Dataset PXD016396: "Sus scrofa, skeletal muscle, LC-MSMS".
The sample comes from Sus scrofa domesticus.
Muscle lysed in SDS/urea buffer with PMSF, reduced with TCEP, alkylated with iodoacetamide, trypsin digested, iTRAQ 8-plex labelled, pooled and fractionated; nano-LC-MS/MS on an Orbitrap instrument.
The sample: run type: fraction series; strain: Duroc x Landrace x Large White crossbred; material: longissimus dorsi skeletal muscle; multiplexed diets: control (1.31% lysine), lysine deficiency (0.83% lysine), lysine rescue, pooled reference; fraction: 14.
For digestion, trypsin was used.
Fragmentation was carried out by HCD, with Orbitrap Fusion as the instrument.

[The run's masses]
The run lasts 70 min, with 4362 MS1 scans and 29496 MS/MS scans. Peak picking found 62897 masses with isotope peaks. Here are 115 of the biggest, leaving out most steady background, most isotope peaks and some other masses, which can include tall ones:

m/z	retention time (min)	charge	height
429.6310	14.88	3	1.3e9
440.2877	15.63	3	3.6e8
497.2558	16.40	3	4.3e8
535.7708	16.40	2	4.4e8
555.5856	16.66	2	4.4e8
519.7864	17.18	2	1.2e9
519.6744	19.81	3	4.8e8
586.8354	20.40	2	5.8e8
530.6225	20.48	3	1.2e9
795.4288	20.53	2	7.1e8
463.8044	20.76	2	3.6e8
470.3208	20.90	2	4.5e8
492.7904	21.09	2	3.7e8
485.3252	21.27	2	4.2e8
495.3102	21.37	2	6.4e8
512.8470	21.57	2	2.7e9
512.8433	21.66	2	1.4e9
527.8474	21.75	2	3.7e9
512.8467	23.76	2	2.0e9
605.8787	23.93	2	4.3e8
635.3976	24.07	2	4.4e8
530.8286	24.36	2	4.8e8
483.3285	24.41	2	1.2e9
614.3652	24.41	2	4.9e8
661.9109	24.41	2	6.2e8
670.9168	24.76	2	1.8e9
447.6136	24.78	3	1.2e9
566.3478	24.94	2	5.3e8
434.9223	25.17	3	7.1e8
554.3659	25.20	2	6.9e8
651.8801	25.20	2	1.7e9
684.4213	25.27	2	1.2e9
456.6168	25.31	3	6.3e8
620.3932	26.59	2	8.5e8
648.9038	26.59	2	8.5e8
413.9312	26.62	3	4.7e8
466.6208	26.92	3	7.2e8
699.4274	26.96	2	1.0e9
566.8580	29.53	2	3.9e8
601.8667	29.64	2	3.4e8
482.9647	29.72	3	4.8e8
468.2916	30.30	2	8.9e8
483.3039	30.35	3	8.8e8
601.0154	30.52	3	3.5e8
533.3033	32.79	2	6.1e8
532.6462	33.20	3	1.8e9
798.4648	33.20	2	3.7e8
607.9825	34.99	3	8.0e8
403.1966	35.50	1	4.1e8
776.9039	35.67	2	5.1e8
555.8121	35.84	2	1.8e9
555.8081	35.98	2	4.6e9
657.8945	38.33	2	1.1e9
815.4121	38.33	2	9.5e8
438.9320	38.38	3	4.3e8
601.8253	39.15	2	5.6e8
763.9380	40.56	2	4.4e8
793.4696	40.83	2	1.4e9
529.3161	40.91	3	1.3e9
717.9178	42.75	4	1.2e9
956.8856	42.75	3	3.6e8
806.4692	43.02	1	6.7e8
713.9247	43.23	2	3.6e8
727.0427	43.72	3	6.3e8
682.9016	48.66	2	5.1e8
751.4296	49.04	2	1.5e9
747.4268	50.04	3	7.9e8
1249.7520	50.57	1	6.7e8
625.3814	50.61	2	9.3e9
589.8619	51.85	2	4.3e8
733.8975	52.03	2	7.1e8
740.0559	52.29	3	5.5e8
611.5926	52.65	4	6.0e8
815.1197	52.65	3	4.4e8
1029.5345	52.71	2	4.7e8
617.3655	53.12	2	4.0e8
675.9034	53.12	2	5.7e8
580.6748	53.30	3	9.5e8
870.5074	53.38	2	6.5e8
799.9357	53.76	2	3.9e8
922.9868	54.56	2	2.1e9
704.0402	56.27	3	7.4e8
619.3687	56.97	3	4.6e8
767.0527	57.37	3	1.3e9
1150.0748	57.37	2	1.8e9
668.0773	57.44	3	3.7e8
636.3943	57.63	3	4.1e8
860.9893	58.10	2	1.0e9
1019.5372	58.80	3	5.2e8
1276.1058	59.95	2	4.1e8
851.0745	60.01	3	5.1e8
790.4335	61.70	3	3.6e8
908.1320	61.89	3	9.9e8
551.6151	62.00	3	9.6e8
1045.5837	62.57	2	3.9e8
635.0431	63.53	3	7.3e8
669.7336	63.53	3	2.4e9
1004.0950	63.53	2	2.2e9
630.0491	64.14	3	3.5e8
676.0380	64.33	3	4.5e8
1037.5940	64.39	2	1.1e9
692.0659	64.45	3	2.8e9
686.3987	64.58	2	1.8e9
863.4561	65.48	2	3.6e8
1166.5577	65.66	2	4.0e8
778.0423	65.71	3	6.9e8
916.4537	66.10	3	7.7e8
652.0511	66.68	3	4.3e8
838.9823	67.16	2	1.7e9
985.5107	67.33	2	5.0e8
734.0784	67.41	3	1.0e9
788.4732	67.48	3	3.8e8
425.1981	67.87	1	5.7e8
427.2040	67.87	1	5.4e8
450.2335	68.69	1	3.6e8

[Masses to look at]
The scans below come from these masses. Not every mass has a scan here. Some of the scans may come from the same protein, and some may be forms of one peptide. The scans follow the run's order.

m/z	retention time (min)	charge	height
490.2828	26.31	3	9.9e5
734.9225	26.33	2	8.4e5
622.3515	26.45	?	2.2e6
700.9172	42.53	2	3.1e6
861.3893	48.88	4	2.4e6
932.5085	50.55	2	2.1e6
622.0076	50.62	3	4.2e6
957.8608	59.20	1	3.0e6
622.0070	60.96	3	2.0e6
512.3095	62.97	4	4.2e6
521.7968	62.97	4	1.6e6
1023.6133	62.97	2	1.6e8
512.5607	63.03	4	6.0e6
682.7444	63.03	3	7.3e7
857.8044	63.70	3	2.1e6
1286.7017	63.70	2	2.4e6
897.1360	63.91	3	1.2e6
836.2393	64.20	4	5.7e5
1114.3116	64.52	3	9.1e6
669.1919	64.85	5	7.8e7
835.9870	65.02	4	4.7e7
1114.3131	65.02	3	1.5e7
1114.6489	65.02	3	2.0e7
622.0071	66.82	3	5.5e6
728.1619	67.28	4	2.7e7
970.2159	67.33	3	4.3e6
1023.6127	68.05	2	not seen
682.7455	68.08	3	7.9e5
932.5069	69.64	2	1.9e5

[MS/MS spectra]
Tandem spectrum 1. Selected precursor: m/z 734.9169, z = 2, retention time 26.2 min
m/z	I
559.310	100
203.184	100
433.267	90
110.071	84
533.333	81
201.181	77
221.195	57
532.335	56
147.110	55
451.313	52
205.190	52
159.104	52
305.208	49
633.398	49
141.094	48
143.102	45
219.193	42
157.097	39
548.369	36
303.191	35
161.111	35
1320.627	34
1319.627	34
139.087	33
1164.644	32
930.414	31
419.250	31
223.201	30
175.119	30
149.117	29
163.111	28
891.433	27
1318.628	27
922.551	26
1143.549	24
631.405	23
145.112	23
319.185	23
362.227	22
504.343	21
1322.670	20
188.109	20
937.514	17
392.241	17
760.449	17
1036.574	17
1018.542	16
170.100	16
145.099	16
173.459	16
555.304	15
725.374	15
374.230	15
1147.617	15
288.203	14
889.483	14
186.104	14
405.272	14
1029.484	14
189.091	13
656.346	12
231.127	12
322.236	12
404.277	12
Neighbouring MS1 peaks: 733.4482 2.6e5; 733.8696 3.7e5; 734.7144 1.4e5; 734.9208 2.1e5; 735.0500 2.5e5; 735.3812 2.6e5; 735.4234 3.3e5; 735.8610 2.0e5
Peptide candidates:
1. (itraq8)-QVVEEEK(itraq8) [good, 90%]
Protein: Myosin-binding protein C, fast-type (MYBPC2, A0A5G2QJC1)
Explained peaks: cleaved tag (305.21) | a1 (405.27) | b1 (433.27) | y1 (451.31) | a2 (504.34) | b2 (532.34) | b3 (631.41) | b4 (760.45) | b5 (889.48) | y5 (937.51) | b6 (1018.54) | y6 (1036.57)

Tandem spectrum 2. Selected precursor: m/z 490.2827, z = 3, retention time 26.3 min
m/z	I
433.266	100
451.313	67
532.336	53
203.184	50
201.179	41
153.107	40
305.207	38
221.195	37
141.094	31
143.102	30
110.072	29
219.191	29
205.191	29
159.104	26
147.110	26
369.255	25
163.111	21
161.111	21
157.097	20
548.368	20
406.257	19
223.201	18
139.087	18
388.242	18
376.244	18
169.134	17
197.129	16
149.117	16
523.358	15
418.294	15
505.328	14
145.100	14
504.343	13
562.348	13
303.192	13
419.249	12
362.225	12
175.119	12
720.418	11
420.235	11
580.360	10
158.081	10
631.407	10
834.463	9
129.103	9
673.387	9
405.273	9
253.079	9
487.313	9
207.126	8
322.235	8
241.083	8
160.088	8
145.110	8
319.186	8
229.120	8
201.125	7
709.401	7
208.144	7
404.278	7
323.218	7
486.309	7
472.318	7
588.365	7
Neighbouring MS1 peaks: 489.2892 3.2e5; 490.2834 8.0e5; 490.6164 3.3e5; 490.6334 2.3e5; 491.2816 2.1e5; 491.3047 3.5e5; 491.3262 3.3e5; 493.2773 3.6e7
The same neutral mass as scan 1, at another charge and at about the same time. The peaks in common include that scan's b1, b2, b3 and y1.
Peptide candidates:
1. (itraq8)-QVVEEEK(itraq8) [firm, 98%]
Protein: Myosin-binding protein C, fast-type (MYBPC2, A0A5G2QJC1)
Explained peaks: a1 (405.27) | b1 (433.27) | y1 (451.31) | a2 (504.34) | b2 (532.34) | y2-H2O (562.35) | y2 (580.36) | b3 (631.41) | y3 (709.40)

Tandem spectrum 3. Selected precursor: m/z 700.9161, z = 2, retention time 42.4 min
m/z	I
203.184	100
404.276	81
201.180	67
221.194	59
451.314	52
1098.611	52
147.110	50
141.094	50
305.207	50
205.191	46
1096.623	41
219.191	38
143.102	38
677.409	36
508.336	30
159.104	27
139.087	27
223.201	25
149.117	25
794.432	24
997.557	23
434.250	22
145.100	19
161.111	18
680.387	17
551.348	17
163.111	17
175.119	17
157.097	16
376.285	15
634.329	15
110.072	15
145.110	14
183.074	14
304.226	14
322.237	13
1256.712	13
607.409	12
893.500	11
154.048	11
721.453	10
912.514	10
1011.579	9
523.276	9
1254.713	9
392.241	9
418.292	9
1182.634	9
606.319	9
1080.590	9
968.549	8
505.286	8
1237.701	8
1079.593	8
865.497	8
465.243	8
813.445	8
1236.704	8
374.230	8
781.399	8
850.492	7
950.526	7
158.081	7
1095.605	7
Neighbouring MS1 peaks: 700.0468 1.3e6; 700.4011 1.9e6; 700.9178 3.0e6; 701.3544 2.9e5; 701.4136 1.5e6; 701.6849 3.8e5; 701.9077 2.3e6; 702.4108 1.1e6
Peptide candidates:
1. (itraq8)-VFENVGK(itraq8) [firm, 99%]
Protein: Myosin-binding protein C, fast-type (MYBPC2, A0A5G2QJC1)
Explained peaks: a1 (376.29) | b1 (404.28) | y1 (451.31) | y2 (508.34) | b2 (551.35) | y3 (607.41) | b3 (680.39) | y4 (721.45) | b4 (794.43) | y5 (850.49) | b5 (893.50) | b6 (950.53) | y6 (997.56)

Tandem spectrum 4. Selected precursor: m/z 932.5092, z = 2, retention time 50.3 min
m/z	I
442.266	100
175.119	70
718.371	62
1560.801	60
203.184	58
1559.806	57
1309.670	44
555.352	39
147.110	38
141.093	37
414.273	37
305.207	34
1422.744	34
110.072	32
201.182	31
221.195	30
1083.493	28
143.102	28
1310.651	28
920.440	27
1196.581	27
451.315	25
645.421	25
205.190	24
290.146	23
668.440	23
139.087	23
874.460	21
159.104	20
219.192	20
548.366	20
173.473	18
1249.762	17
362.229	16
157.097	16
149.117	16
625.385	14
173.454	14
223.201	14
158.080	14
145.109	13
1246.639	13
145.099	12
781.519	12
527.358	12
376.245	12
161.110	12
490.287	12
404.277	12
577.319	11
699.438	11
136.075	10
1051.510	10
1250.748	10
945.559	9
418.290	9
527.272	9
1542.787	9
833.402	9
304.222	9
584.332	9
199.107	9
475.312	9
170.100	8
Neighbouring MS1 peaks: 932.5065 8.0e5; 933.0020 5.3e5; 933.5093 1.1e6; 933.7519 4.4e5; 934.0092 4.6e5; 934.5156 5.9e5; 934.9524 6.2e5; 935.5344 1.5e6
Peptide candidates:
1. (itraq8)-HILIYSDVSLEDR [firm, 99%]
Protein: Myosin-binding protein C, fast-type (MYBPC2, A0A5G2QJC1)
Explained peaks: H immonium (110.07) | Y immonium (136.08) | y1 (175.12) | y2 (290.15) | a1 (414.27) | b1 (442.27) | a2 (527.36) | b2 (555.35) | b3 (668.44) | y6 (718.37) | b4 (781.52) | y7 (833.40) | y8 (920.44) | y9 (1083.49) | y10 (1196.58) | y11 (1309.67) | y12 (1422.74)

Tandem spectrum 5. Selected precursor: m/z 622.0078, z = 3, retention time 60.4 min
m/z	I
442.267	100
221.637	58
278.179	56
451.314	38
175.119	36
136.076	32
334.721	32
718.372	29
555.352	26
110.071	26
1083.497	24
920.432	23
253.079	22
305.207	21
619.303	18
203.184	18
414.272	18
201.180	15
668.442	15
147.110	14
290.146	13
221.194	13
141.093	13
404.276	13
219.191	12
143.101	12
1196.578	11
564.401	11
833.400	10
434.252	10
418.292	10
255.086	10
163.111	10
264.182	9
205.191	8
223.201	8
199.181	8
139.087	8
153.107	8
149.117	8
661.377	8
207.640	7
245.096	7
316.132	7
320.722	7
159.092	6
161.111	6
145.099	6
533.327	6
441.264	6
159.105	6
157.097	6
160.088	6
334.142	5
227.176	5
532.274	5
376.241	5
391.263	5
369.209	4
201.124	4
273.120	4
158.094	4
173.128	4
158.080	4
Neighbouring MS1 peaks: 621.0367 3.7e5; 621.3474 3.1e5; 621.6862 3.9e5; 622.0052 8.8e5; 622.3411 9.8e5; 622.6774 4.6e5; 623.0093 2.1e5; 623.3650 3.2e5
Same neutral mass as scan 4, at another charge, but 10 min later. Shared peaks include that scan's b3, y1, y2, y6, y7, y8, y9 and y10.
Peptide candidates:
1. (itraq8)-HILIYSDVSLEDR [firm, 99%]
Protein: Myosin-binding protein C, fast-type (MYBPC2, A0A5G2QJC1)
Explained peaks: H immonium (110.07) | Y immonium (136.08) | y1-NH3 (158.09) | SL-CO internal (173.13) | y1 (175.12) | IL-CO internal (199.18) | SL internal (201.12) | b1++ (221.64) | IL internal (227.18) | y2-NH3 (273.12) | b2++ (278.18) | y2 (290.15) | b3++ (334.72) | b4++ (391.26) | a1 (414.27) | b1 (442.27) | y4 (532.27) | b2 (555.35) | y5 (619.30) | b3 (668.44) | y6 (718.37) | y7 (833.40) | y8 (920.43) | y9 (1083.50) | y10 (1196.58)

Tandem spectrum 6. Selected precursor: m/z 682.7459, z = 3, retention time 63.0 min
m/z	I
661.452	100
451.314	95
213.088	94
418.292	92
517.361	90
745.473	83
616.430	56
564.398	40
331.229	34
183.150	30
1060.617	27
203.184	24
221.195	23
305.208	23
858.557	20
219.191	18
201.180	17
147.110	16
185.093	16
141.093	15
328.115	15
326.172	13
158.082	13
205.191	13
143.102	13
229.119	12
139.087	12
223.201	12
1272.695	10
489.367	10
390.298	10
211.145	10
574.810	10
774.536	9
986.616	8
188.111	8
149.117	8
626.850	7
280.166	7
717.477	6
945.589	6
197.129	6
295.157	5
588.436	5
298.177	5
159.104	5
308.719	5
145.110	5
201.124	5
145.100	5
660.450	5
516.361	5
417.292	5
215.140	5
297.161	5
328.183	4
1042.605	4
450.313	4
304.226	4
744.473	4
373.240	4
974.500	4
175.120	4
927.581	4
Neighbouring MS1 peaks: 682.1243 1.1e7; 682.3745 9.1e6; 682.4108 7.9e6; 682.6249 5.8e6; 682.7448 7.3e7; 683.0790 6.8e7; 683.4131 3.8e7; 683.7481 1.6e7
Peptide candidates:
1. (itraq8)-LVVEISDPDLPLK(itraq8) [firm, 99%]
Protein: Myosin-binding protein C, fast-type (MYBPC2, A0A5G2QJC1)
Explained peaks: LP-CO internal (183.15) | DP-CO internal (185.09) | IS internal (201.12) | LP internal (211.15) | DP internal (213.09) | VE internal (229.12) | PDL internal (326.17) | DPD internal (328.12) | VVE internal (328.18) | y3++ (331.23) | a1 (390.30) | b1 (418.29) | y1 (451.31) | a2 (489.37) | b2 (517.36) | y2 (564.40) | a3 (588.44) | b3 (616.43) | y3 (661.45) | a4 (717.48) | b4 (745.47) | y4 (774.54) | b5 (858.56) | b6-H2O (927.58) | b6 (945.59) | y6 (986.62) | b7-H2O (1042.61) | b7 (1060.62) | b9 (1272.70)

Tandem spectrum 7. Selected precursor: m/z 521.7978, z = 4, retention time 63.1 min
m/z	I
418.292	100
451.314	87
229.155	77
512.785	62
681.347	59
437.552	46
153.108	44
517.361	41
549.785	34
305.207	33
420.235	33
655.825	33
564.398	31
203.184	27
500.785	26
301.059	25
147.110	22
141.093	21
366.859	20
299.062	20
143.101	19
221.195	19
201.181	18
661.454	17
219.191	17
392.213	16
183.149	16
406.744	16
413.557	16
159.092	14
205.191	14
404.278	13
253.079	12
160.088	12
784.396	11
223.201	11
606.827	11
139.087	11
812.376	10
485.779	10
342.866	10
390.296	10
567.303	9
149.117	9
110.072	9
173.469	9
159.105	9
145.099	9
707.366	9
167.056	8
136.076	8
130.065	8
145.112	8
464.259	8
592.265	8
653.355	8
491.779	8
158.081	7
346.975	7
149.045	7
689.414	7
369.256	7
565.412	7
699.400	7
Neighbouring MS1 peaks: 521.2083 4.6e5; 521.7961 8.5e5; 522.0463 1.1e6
Against scan 6, the neutral mass is about 37.95 Da heavier. Shared peaks include scan 6's b1, b2, y1, y2 and y3.
Peptide candidates:
1. (itraq8)-LVVEISDPDLPLK(itraq8) with a calcium ion in place of two protons (+37.947 Da); the site is not settled [good, 90%]
Protein: Myosin-binding protein C, fast-type (MYBPC2, A0A5G2QJC1)
Explained peaks: a1 (390.30) | b1 (418.29) | y1 (451.31) | y5++ (464.26) | y6++ (512.79) | b2 (517.36) | y2 (564.40) | y3 (661.45) | y11++ (784.40)

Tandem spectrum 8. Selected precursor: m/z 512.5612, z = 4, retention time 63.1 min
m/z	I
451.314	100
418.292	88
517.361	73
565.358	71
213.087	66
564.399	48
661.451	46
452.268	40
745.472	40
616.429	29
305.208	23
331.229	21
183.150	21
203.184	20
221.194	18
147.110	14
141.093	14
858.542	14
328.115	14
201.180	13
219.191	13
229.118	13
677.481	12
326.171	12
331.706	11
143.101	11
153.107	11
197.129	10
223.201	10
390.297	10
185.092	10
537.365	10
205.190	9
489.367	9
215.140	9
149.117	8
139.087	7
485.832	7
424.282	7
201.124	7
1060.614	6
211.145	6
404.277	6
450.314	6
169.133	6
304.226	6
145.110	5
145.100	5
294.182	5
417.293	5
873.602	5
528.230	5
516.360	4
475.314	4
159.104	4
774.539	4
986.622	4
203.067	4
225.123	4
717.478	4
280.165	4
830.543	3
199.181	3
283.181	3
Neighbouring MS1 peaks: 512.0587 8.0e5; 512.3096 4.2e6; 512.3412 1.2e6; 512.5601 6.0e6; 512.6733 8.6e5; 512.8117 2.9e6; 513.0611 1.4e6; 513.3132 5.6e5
Peptide candidates:
1. (itraq8)-LVVEISDPDLPLK(itraq8) at M+1 [firm, 99%]
Protein: Myosin-binding protein C, fast-type (MYBPC2, A0A5G2QJC1)
Explained peaks: LP-CO internal (183.15) | DP-CO internal (185.09) | IS internal (201.12) | SD internal (203.07) | LP internal (211.15) | DP internal (213.09) | VE internal (229.12) | PDL internal (326.17) | DPD internal (328.12) | y3++ (331.23) | a1 (390.30) | b1 (418.29) | y1 (451.31) | a2 (489.37) | b2 (517.36) | y2 (564.40) | b3 (616.43) | y3 (661.45) | a4 (717.48) | b4 (745.47) | y4 (774.54) | y6 (986.62) | b7 (1060.61)

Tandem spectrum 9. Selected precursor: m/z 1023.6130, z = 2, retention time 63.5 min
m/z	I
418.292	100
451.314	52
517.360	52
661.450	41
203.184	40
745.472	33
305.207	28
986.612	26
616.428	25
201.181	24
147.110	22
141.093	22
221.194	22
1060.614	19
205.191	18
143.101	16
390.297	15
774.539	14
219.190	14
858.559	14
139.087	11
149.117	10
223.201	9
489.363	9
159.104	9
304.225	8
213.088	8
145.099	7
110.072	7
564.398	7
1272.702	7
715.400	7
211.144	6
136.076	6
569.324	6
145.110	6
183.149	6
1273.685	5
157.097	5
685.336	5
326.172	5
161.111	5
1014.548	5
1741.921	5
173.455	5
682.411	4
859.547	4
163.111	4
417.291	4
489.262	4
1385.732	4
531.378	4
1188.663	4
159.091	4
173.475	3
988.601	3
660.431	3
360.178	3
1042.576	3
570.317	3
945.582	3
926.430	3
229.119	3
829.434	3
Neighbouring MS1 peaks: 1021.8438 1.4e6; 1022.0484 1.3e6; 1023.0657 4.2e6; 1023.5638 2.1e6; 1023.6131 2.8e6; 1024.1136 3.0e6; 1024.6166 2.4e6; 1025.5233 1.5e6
Same neutral mass as scan 6, in a different charge state. The peaks in common include scan 6's b6, b7, b9, y1, y2, y3, y4 and y6.
Peptide candidates:
1. (itraq8)-LVVEISDPDLPLK(itraq8) [firm, 99%]
Protein: Myosin-binding protein C, fast-type (MYBPC2, A0A5G2QJC1)
Explained peaks: LP-CO internal (183.15) | LP internal (211.14) | DP internal (213.09) | VE internal (229.12) | a1 (390.30) | b1 (418.29) | y1 (451.31) | a2 (489.36) | b2 (517.36) | y2 (564.40) | b3 (616.43) | y3 (661.45) | b4 (745.47) | y4 (774.54) | b5 (858.56) | b6 (945.58) | y6 (986.61) | b7 (1060.61) | y8 (1188.66) | b9 (1272.70)

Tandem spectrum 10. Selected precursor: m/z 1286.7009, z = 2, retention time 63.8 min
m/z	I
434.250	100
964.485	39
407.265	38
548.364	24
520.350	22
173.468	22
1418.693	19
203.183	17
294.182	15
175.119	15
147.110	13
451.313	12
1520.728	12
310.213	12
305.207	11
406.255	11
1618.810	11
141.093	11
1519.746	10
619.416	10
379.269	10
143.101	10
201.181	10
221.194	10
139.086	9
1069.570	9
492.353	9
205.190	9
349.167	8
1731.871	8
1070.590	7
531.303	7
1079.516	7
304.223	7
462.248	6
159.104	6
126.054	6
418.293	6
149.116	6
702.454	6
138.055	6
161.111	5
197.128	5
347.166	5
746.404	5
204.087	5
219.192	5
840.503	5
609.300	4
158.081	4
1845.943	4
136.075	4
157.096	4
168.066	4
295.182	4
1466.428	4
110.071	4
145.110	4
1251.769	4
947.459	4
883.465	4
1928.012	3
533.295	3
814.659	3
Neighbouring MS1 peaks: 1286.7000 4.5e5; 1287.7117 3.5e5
Peptide candidates:
1. (itraq8)-EPPVLIVTPLEDQQVYVGDR at M+1 [firm, 99%]
Protein: Myosin-binding protein C, fast-type (MYBPC2, A0A5G2QJC1)
Explained peaks: Y immonium (136.08) | y1 (175.12) | PPV internal (294.18) | PVL internal (310.21) | y3 (347.17) | a1 (406.26) | PPVL internal (407.27) | b1 (434.25) | PPVLI internal (520.35) | b2 (531.30) | y5 (609.30) | PPVLIV internal (619.42) | b5 (840.50) | y8-NH3 (947.46) | y8 (964.49) | y19++ (1069.57) | y9 (1079.52) | y12 (1418.69) | y13 (1519.75) | y14 (1618.81) | y15 (1731.87)

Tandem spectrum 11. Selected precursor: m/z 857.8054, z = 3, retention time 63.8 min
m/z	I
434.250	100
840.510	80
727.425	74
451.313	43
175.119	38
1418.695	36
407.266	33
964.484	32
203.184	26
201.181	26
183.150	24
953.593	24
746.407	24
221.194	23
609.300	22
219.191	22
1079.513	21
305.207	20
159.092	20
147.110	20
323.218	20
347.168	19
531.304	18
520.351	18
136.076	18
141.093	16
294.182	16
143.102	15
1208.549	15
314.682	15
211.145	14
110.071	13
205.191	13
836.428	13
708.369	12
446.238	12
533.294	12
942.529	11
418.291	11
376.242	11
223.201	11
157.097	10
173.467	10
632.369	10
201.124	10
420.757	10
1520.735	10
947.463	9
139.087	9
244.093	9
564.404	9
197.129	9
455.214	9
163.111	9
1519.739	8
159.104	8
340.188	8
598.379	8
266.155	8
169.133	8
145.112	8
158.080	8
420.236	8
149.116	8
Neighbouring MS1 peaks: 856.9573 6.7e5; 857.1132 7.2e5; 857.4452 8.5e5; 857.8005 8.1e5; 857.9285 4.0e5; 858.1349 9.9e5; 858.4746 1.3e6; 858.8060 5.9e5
Peptide candidates:
1. (itraq8)-EPPVLIVTPLEDQQVYVGDR [firm, 99%]
Protein: Myosin-binding protein C, fast-type (MYBPC2, A0A5G2QJC1)
Explained peaks: Y immonium (136.08) | VG internal (157.10) | PV-CO internal (169.13) | y1 (175.12) | PL-CO internal (183.15) | PV internal (197.13) | VT internal (201.12) | PL internal (211.15) | DQ internal (244.09) | PPV internal (294.18) | PLE internal (340.19) | y3 (347.17) | PPVL internal (407.27) | b1 (434.25) | y4 (446.24) | PLED internal (455.21) | PPVLI internal (520.35) | b2 (531.30) | y5 (609.30) | y6 (708.37) | b4 (727.43) | y7 (836.43) | b5 (840.51) | y8-NH3 (947.46) | b6 (953.59) | y8 (964.48) | y9 (1079.51) | y10 (1208.55) | y12 (1418.70) | y13 (1519.74) | y13 M+1 (1520.74)

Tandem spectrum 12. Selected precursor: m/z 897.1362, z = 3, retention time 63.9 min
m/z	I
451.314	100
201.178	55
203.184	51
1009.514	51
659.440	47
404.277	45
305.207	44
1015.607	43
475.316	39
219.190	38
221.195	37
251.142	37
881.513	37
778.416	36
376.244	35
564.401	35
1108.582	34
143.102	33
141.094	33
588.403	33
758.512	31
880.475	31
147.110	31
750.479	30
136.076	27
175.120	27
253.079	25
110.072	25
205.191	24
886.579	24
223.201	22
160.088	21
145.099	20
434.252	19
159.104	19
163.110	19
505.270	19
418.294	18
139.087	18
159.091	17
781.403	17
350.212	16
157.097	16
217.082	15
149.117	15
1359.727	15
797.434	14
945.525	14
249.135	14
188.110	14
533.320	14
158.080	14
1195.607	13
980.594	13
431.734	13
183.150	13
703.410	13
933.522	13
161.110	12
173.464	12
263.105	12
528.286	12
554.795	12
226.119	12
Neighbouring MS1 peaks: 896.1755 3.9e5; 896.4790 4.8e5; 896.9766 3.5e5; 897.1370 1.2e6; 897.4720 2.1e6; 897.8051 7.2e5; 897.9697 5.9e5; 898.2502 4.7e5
Peptide candidates:
1. (itraq8)-VEM(ox)TVEVSEEGAQVMWLK(itraq8) [firm, 99%]
Protein: Myosin-binding protein C, fast-type (MYBPC2, A0A5G2QJC1)
Explained peaks: W immonium (159.09) | b1 (404.28) | y1 (451.31) | b2 (533.32) | y2 (564.40) | y3 (750.48) | b4 (781.40) | b5 (880.48) | y4 (881.51) | y5 (980.59) | b6 (1009.51) | b7 (1108.58) | b8 (1195.61)

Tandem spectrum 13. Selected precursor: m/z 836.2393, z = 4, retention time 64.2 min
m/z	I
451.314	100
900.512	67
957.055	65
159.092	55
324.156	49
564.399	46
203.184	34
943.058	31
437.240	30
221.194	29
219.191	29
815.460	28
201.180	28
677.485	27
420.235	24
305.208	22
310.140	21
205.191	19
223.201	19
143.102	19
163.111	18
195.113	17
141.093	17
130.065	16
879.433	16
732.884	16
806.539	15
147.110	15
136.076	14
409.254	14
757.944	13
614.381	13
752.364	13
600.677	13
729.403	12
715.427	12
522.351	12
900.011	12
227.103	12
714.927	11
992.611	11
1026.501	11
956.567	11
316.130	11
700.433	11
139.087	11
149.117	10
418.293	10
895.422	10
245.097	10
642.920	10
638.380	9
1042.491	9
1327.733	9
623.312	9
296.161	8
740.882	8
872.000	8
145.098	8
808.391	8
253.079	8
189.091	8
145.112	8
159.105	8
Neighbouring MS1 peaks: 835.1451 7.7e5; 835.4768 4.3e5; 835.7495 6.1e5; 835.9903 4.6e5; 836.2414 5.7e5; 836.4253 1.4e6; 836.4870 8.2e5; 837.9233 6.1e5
Peptide candidates:
1. (itraq8)-K(itraq8)K(itraq8)DDDDLGIPPEIWELLK(itraq8) at M+1 [firm, 99%]
Protein: Myosin-binding protein C, fast-type (MYBPC2, A0A5G2QJC1)
Explained peaks: W immonium (159.09) | PPE internal (324.16) | IPPE internal (437.24) | y1 (451.31) | y2 (564.40) | b8+++ (600.68) | PPEIW internal (623.31) | b3++ (642.92) | y3 (677.49) | b4++ (700.43) | y9++ (714.93) | y9++ M+1 (715.43) | b5++ (757.94) | b6++ (815.46) | b7++ (872.00) | b8++ (900.51) | b9++ (957.06) | y5 (992.61)

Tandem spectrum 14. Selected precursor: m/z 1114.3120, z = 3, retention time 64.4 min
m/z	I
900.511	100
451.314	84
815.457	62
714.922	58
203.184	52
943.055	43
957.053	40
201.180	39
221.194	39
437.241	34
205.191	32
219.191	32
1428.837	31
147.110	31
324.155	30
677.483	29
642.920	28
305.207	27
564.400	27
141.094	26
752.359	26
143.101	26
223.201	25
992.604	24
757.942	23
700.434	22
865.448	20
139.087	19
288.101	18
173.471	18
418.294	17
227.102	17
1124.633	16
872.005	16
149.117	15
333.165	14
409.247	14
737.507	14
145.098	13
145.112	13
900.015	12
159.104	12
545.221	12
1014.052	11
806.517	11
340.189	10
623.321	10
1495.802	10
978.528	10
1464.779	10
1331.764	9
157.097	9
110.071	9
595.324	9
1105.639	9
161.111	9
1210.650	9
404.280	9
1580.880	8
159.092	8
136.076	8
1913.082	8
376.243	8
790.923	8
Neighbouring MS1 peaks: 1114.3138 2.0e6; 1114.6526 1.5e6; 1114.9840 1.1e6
Peptide candidates:
1. (itraq8)-K(itraq8)K(itraq8)DDDDLGIPPEIWELLK(itraq8) [firm, 99%]
Protein: Myosin-binding protein C, fast-type (MYBPC2, A0A5G2QJC1)
Explained peaks: W immonium (159.09) | PE internal (227.10) | PPE internal (324.16) | y1 (451.31) | y2 (564.40) | b3++ (642.92) | y3 (677.48) | b4++ (700.43) | y9++ (714.92) | b1 (737.51) | PPEIWE internal (752.36) | b5++ (757.94) | y4 (806.52) | b6++ (815.46) | b7++ (872.01) | b8++ (900.51) | b9++ (957.05) | y5 (992.60) | y8 (1331.76) | y9 (1428.84) | b9 (1913.08)

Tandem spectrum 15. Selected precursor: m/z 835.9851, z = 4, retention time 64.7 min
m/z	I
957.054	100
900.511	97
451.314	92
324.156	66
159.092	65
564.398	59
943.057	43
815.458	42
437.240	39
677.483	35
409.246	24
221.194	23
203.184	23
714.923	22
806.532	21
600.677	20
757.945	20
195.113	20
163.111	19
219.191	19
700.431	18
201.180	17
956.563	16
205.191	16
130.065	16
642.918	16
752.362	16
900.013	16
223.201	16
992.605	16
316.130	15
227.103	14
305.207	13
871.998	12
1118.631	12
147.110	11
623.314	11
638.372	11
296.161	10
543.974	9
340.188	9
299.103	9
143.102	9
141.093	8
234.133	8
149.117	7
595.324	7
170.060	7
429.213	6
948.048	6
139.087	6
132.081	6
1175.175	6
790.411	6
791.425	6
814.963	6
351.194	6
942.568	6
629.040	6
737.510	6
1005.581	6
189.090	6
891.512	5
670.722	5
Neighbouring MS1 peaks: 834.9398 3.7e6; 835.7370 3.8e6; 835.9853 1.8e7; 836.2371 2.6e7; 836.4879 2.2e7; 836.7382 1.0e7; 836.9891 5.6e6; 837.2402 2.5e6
The same neutral mass as scan 14, in a different charge state and at about the same time. Recurring here: scan 14's b8++, b9++, y1, y2, y3, y4, y5 and y9++.
Peptide candidates:
1. (itraq8)-K(itraq8)K(itraq8)DDDDLGIPPEIWELLK(itraq8) [firm, 99%]
Protein: Myosin-binding protein C, fast-type (MYBPC2, A0A5G2QJC1)
Explained peaks: W immonium (159.09) | PP internal (195.11) | PE internal (227.10) | WE internal (316.13) | PPE internal (324.16) | PEI internal (340.19) | EIW internal (429.21) | IPPE internal (437.24) | y1 (451.31) | b6+++ (543.97) | y2 (564.40) | b8+++ (600.68) | PPEIW internal (623.31) | b9+++ (638.37) | b3++ (642.92) | b10+++ (670.72) | y3 (677.48) | b4++ (700.43) | y9++ (714.92) | b1 (737.51) | PPEIWE internal (752.36) | b5++ (757.95) | y4 (806.53) | b6++ (815.46) | b7++ (872.00) | b8-H2O++ (891.51) | b8++ (900.51) | b9-H2O++ (948.05) | b9++ (957.05) | y5 (992.61) | b10++ (1005.58) | b12++ (1118.63) | b13++ (1175.18)

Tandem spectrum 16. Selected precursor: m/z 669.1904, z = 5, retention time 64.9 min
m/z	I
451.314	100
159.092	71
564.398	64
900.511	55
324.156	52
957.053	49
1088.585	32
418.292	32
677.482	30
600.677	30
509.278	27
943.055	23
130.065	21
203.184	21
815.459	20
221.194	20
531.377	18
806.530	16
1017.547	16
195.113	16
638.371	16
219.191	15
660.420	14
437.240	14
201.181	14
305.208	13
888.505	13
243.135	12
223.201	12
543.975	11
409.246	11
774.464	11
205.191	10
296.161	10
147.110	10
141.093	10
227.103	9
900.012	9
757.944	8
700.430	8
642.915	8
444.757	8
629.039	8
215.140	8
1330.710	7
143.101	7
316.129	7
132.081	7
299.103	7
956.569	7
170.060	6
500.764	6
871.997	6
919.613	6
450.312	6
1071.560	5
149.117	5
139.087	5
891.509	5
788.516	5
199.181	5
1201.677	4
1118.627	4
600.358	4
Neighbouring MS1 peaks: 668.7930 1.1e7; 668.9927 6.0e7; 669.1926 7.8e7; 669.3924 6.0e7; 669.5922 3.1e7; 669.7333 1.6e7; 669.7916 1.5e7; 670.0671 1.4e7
Peptide candidates:
1. (itraq8)-K(itraq8)K(itraq8)DDDDLGIPPEIWELLK(itraq8) at M+1 [firm, 99%]
Protein: Myosin-binding protein C, fast-type (MYBPC2, A0A5G2QJC1)
Explained peaks: W immonium (159.09) | PP internal (195.11) | EI-CO internal (215.14) | PE internal (227.10) | EI internal (243.14) | WE internal (316.13) | PPE internal (324.16) | y1 (451.31) | b6+++ (543.98) | y2 (564.40) | b8+++ (600.68) | b9+++ (638.37) | b3++ (642.92) | y3 (677.48) | b4++ (700.43) | b5++ (757.94) | y4-H2O (788.52) | y4 (806.53) | b6++ (815.46) | b7++ (872.00) | b8-H2O++ (891.51) | b8++ (900.51) | b9++ (957.05) | b12++ (1118.63)

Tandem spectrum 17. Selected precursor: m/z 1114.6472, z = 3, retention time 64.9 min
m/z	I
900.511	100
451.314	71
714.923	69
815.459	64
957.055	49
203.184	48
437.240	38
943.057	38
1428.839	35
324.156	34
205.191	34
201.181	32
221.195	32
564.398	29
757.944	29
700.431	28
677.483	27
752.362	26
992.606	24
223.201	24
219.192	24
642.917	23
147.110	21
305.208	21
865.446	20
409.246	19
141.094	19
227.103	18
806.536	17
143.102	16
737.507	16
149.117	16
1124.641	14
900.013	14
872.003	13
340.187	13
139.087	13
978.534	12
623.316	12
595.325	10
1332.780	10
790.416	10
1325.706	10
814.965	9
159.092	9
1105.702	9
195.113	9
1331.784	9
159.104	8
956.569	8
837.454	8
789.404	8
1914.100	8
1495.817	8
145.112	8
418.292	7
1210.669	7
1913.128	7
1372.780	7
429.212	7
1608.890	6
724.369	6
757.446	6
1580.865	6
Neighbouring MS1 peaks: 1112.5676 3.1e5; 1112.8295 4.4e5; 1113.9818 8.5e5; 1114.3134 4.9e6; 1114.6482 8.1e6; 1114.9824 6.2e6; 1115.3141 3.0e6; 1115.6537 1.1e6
Peptide candidates:
1. (itraq8)-K(itraq8)K(itraq8)DDDDLGIPPEIWELLK(itraq8) at M+1 [firm, 99%]
Protein: Myosin-binding protein C, fast-type (MYBPC2, A0A5G2QJC1)
Explained peaks: W immonium (159.09) | PP internal (195.11) | PE internal (227.10) | PPE internal (324.16) | PEI internal (340.19) | EIW internal (429.21) | IPPE internal (437.24) | y1 (451.31) | y2 (564.40) | PPEIW internal (623.32) | b3++ (642.92) | y3 (677.48) | b4++ (700.43) | y9++ (714.92) | b1 (737.51) | PPEIWE internal (752.36) | b5++ (757.94) | y4 (806.54) | b6++ (815.46) | b7++ (872.00) | b8++ (900.51) | b9++ (957.06) | y5 (992.61) | y6 (1105.70) | y8 (1331.78) | y8 M+1 (1332.78) | y9 (1428.84) | b9 (1913.13)

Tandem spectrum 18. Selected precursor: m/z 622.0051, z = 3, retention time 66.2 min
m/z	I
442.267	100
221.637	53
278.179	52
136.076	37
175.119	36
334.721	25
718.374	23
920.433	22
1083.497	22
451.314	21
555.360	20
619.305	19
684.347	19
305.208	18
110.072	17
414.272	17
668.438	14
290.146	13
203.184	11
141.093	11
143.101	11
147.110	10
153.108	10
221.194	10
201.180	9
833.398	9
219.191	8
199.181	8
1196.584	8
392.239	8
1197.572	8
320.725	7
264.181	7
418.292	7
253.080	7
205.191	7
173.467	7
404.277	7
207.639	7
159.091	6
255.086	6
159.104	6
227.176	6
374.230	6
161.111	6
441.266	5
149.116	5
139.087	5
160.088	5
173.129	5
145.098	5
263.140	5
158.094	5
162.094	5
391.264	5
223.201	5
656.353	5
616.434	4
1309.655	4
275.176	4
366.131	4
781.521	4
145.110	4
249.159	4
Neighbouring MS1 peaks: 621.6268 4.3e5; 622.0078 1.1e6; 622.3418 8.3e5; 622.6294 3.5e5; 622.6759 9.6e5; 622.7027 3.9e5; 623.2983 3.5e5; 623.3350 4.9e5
Same precursor as scan 5, but 6 min later. The peaks in common include that scan's y1, y2, y5, y6, y7, y8, y9 and y10.
Peptide candidates:
1. (itraq8)-HILIYSDVSLEDR [firm, 99%]
Protein: Myosin-binding protein C, fast-type (MYBPC2, A0A5G2QJC1)
Explained peaks: H immonium (110.07) | Y immonium (136.08) | y1-NH3 (158.09) | y1 (175.12) | IL-CO internal (199.18) | b1++ (221.64) | IL internal (227.18) | b2++ (278.18) | y2 (290.15) | b3++ (334.72) | YSD internal (366.13) | b4++ (391.26) | a1 (414.27) | b1 (442.27) | b2 (555.36) | y5 (619.31) | b3 (668.44) | y6 (718.37) | b4 (781.52) | y7 (833.40) | y8 (920.43) | y9 (1083.50) | y10 (1196.58) | y11 (1309.66)

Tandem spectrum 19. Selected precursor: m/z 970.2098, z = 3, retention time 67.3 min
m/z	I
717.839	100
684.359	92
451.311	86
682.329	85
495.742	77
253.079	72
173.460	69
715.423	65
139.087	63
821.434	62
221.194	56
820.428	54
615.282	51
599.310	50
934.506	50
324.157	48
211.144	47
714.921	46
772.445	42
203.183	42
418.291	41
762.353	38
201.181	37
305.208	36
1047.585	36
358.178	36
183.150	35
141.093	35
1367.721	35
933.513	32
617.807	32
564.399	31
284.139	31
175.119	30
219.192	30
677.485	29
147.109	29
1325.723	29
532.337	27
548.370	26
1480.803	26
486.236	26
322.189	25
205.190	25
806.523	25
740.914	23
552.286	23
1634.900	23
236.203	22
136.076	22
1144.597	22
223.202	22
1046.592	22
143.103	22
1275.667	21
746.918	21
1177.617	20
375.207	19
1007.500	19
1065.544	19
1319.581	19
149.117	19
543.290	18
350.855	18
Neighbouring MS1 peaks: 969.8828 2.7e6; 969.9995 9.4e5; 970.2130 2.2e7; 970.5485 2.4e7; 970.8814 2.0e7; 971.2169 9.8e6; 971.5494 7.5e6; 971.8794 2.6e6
Compared with scan 15, this peptide measures about 432.30 Da lighter. Recurring here: scan 15's y1, y2, y3, y4 and y9++. Shifted by that mass, divided by the ion's charge: scan 15's b6++ to 599.31 (b5++ here), b8++ to 684.36 (b7++ here), b9++ to 740.91 (b8++ here).
Peptide candidates:
1. (itraq8)-K(itraq8)DDDDLGIPPEIWELLK(itraq8) [fair, 80%]
Protein: Myosin-binding protein C, fast-type (MYBPC2, A0A5G2QJC1), if the peptide is right
Explained peaks: y1 (451.31) | y2 (564.40) | b5++ (599.31) | y3 (677.49) | b7++ (684.36) | y9++ (714.92) | y9++ M+1 (715.42) | b8++ (740.91) | y4 (806.52) | b7 (1367.72) | b8 (1480.80)

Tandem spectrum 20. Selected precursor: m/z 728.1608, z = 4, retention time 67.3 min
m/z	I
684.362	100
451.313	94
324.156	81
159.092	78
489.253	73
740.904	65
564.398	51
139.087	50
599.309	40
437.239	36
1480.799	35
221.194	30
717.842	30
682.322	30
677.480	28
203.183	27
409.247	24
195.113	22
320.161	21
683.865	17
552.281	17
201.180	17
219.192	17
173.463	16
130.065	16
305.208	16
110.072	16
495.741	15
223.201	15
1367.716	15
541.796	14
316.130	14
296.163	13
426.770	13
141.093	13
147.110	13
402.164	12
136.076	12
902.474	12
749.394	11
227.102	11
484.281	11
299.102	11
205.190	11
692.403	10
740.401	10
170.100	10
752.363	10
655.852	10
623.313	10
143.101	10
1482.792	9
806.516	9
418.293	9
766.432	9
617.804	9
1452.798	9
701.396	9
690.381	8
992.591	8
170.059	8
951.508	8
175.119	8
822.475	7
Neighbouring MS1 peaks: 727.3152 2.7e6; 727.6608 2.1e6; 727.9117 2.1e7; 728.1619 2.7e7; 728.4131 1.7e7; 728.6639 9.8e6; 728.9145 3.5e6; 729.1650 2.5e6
Peptide candidates:
1. (itraq8)-K(itraq8)DDDDLGIPPEIWELLK(itraq8) at M+1 [firm, 99%]
Protein: Myosin-binding protein C, fast-type (MYBPC2, A0A5G2QJC1)
Explained peaks: W immonium (159.09) | PP internal (195.11) | PE internal (227.10) | cleaved tag (305.21) | PPE internal (324.16) | b2++ (426.77) | IPPE internal (437.24) | y1 (451.31) | b3++ (484.28) | b4++ (541.80) | y2 (564.40) | b5++ (599.31) | PPEIW internal (623.31) | b6++ (655.85) | y3 (677.48) | b7++ (684.36) | b8++ (740.90) | y4 (806.52) | b11++ (902.47) | y5 (992.59) | b7 (1367.72) | a8 (1452.80) | b8 (1480.80)

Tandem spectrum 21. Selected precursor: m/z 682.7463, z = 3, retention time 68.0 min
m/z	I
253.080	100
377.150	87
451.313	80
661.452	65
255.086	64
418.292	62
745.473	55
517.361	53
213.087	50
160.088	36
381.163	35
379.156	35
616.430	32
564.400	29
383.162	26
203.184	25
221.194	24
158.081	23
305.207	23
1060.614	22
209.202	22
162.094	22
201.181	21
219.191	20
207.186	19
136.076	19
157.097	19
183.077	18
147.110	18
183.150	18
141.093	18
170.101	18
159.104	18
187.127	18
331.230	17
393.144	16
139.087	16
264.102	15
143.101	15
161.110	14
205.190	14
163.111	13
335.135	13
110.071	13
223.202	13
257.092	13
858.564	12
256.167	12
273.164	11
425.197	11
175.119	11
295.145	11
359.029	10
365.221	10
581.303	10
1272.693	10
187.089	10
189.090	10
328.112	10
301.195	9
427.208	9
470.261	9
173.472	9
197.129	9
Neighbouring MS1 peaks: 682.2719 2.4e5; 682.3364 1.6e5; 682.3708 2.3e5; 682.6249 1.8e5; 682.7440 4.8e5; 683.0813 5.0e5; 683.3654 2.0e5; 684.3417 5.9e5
Same precursor as scan 6, but 5 min later. Shared peaks include scan 6's b4, b5, b7, b9, y1, y2, y3 and y3++.
Peptide candidates:
1. (itraq8)-LVVEISDPDLPLK(itraq8) [firm, 99%]
Protein: Myosin-binding protein C, fast-type (MYBPC2, A0A5G2QJC1)
Explained peaks: DPD internal (328.11) | y3++ (331.23) | b1 (418.29) | y1 (451.31) | b2 (517.36) | y2 (564.40) | b3 (616.43) | y3 (661.45) | b4 (745.47) | b5 (858.56) | b7 (1060.61) | b9 (1272.69)

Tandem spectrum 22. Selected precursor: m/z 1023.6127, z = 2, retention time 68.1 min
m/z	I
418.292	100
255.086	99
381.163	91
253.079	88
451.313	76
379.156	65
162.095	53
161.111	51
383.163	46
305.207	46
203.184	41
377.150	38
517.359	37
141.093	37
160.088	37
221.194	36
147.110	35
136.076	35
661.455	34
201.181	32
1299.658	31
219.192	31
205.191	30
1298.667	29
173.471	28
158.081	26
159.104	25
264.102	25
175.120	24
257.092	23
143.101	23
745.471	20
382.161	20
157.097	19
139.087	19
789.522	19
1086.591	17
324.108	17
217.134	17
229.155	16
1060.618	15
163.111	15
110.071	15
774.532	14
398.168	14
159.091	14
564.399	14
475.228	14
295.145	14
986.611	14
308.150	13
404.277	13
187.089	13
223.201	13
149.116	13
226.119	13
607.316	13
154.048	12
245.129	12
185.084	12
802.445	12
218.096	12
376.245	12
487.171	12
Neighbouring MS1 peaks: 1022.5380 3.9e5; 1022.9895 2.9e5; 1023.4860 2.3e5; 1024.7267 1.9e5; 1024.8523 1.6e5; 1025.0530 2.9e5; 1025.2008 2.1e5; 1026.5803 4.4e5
Same precursor as scan 9, but 5 min later. Recurring here: scan 9's b2, b4, b7, y1, y2, y3, y4 and y6.
Peptide candidates:
1. (itraq8)-LVVEISDPDLPLK(itraq8) [firm, 99%]
Protein: Myosin-binding protein C, fast-type (MYBPC2, A0A5G2QJC1)
Explained peaks: cleaved tag (305.21) | b1 (418.29) | y1 (451.31) | b2 (517.36) | y2 (564.40) | y3 (661.46) | b4 (745.47) | y4 (774.53) | y6 (986.61) | b7 (1060.62)

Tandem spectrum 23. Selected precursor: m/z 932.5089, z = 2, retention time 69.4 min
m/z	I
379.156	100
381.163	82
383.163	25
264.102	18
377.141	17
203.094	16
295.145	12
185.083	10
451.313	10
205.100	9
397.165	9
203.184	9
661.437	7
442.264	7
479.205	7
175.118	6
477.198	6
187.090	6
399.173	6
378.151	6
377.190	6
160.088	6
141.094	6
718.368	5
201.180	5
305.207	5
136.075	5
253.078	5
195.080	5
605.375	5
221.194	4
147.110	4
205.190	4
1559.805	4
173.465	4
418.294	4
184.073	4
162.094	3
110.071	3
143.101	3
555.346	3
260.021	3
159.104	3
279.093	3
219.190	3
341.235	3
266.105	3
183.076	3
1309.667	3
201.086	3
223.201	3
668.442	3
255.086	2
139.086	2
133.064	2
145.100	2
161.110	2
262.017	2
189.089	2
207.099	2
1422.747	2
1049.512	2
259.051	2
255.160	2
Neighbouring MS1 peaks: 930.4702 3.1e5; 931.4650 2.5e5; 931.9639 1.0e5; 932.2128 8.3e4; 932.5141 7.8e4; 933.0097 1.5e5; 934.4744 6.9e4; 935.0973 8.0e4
Same precursor as scan 4, but 19 min later. Recurring here: that scan's b1, b2, b3, y1, y6, y11 and y12.
Peptide candidates:
1. (itraq8)-HILIYSDVSLEDR [good, 90%]
Protein: Myosin-binding protein C, fast-type (MYBPC2, A0A5G2QJC1)
Explained peaks: H immonium (110.07) | Y immonium (136.08) | y1 (175.12) | b1 (442.26) | b2 (555.35) | b3 (668.44) | y6 (718.37) | y11 (1309.67) | y12 (1422.75)

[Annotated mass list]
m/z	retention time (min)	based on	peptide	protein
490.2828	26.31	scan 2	(itraq8)-QVVEEEK(itraq8)	MYBPC2
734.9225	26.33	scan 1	(itraq8)-QVVEEEK(itraq8)	MYBPC2
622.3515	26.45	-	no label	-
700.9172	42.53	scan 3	(itraq8)-VFENVGK(itraq8)	MYBPC2
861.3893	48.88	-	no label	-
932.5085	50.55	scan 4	(itraq8)-HILIYSDVSLEDR	MYBPC2
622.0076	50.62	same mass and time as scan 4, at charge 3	(itraq8)-HILIYSDVSLEDR	MYBPC2
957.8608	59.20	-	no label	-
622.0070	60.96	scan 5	(itraq8)-HILIYSDVSLEDR	MYBPC2
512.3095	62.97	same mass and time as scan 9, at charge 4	(itraq8)-LVVEISDPDLPLK(itraq8)	MYBPC2
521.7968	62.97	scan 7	(itraq8)-LVVEISDPDLPLK(itraq8) with a calcium ion in place of two protons (+37.947 Da); the site is not settled	MYBPC2
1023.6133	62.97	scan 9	(itraq8)-LVVEISDPDLPLK(itraq8)	MYBPC2
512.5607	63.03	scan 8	(itraq8)-LVVEISDPDLPLK(itraq8) at M+1	MYBPC2
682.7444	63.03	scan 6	(itraq8)-LVVEISDPDLPLK(itraq8)	MYBPC2
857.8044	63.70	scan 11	(itraq8)-EPPVLIVTPLEDQQVYVGDR	MYBPC2
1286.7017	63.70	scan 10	(itraq8)-EPPVLIVTPLEDQQVYVGDR at M+1	MYBPC2
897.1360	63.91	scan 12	(itraq8)-VEM(ox)TVEVSEEGAQVMWLK(itraq8)	MYBPC2
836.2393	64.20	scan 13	(itraq8)-K(itraq8)K(itraq8)DDDDLGIPPEIWELLK(itraq8) at M+1	MYBPC2
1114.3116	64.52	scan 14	(itraq8)-K(itraq8)K(itraq8)DDDDLGIPPEIWELLK(itraq8)	MYBPC2
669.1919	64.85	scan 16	(itraq8)-K(itraq8)K(itraq8)DDDDLGIPPEIWELLK(itraq8) at M+1	MYBPC2
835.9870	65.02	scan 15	(itraq8)-K(itraq8)K(itraq8)DDDDLGIPPEIWELLK(itraq8)	MYBPC2
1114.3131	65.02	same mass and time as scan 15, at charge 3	(itraq8)-K(itraq8)K(itraq8)DDDDLGIPPEIWELLK(itraq8)	MYBPC2
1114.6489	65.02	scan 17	(itraq8)-K(itraq8)K(itraq8)DDDDLGIPPEIWELLK(itraq8) at M+1	MYBPC2
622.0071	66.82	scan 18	(itraq8)-HILIYSDVSLEDR	MYBPC2
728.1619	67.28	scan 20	(itraq8)-K(itraq8)DDDDLGIPPEIWELLK(itraq8) at M+1	MYBPC2
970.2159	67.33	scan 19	(itraq8)-K(itraq8)DDDDLGIPPEIWELLK(itraq8) (uncertain)	MYBPC2, if the peptide is right
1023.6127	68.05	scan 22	(itraq8)-LVVEISDPDLPLK(itraq8)	MYBPC2
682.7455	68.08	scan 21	(itraq8)-LVVEISDPDLPLK(itraq8)	MYBPC2
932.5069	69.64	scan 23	(itraq8)-HILIYSDVSLEDR	MYBPC2

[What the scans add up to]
- Scans 1, 2, 3, 4, 5, 6, 7, 8, 9, 10, 11, 12, 13, 14, 15, 16, 17, 18, 20, 21, 22 and 23: 8 peptides of Myosin-binding protein C, fast-type (MYBPC2, A0A5G2QJC1). These scans cover residues 293-299, 302-319, 376-388, 403-409, 443-480 and 504-516 of its 1290 residues. Scan 19 may belong here too.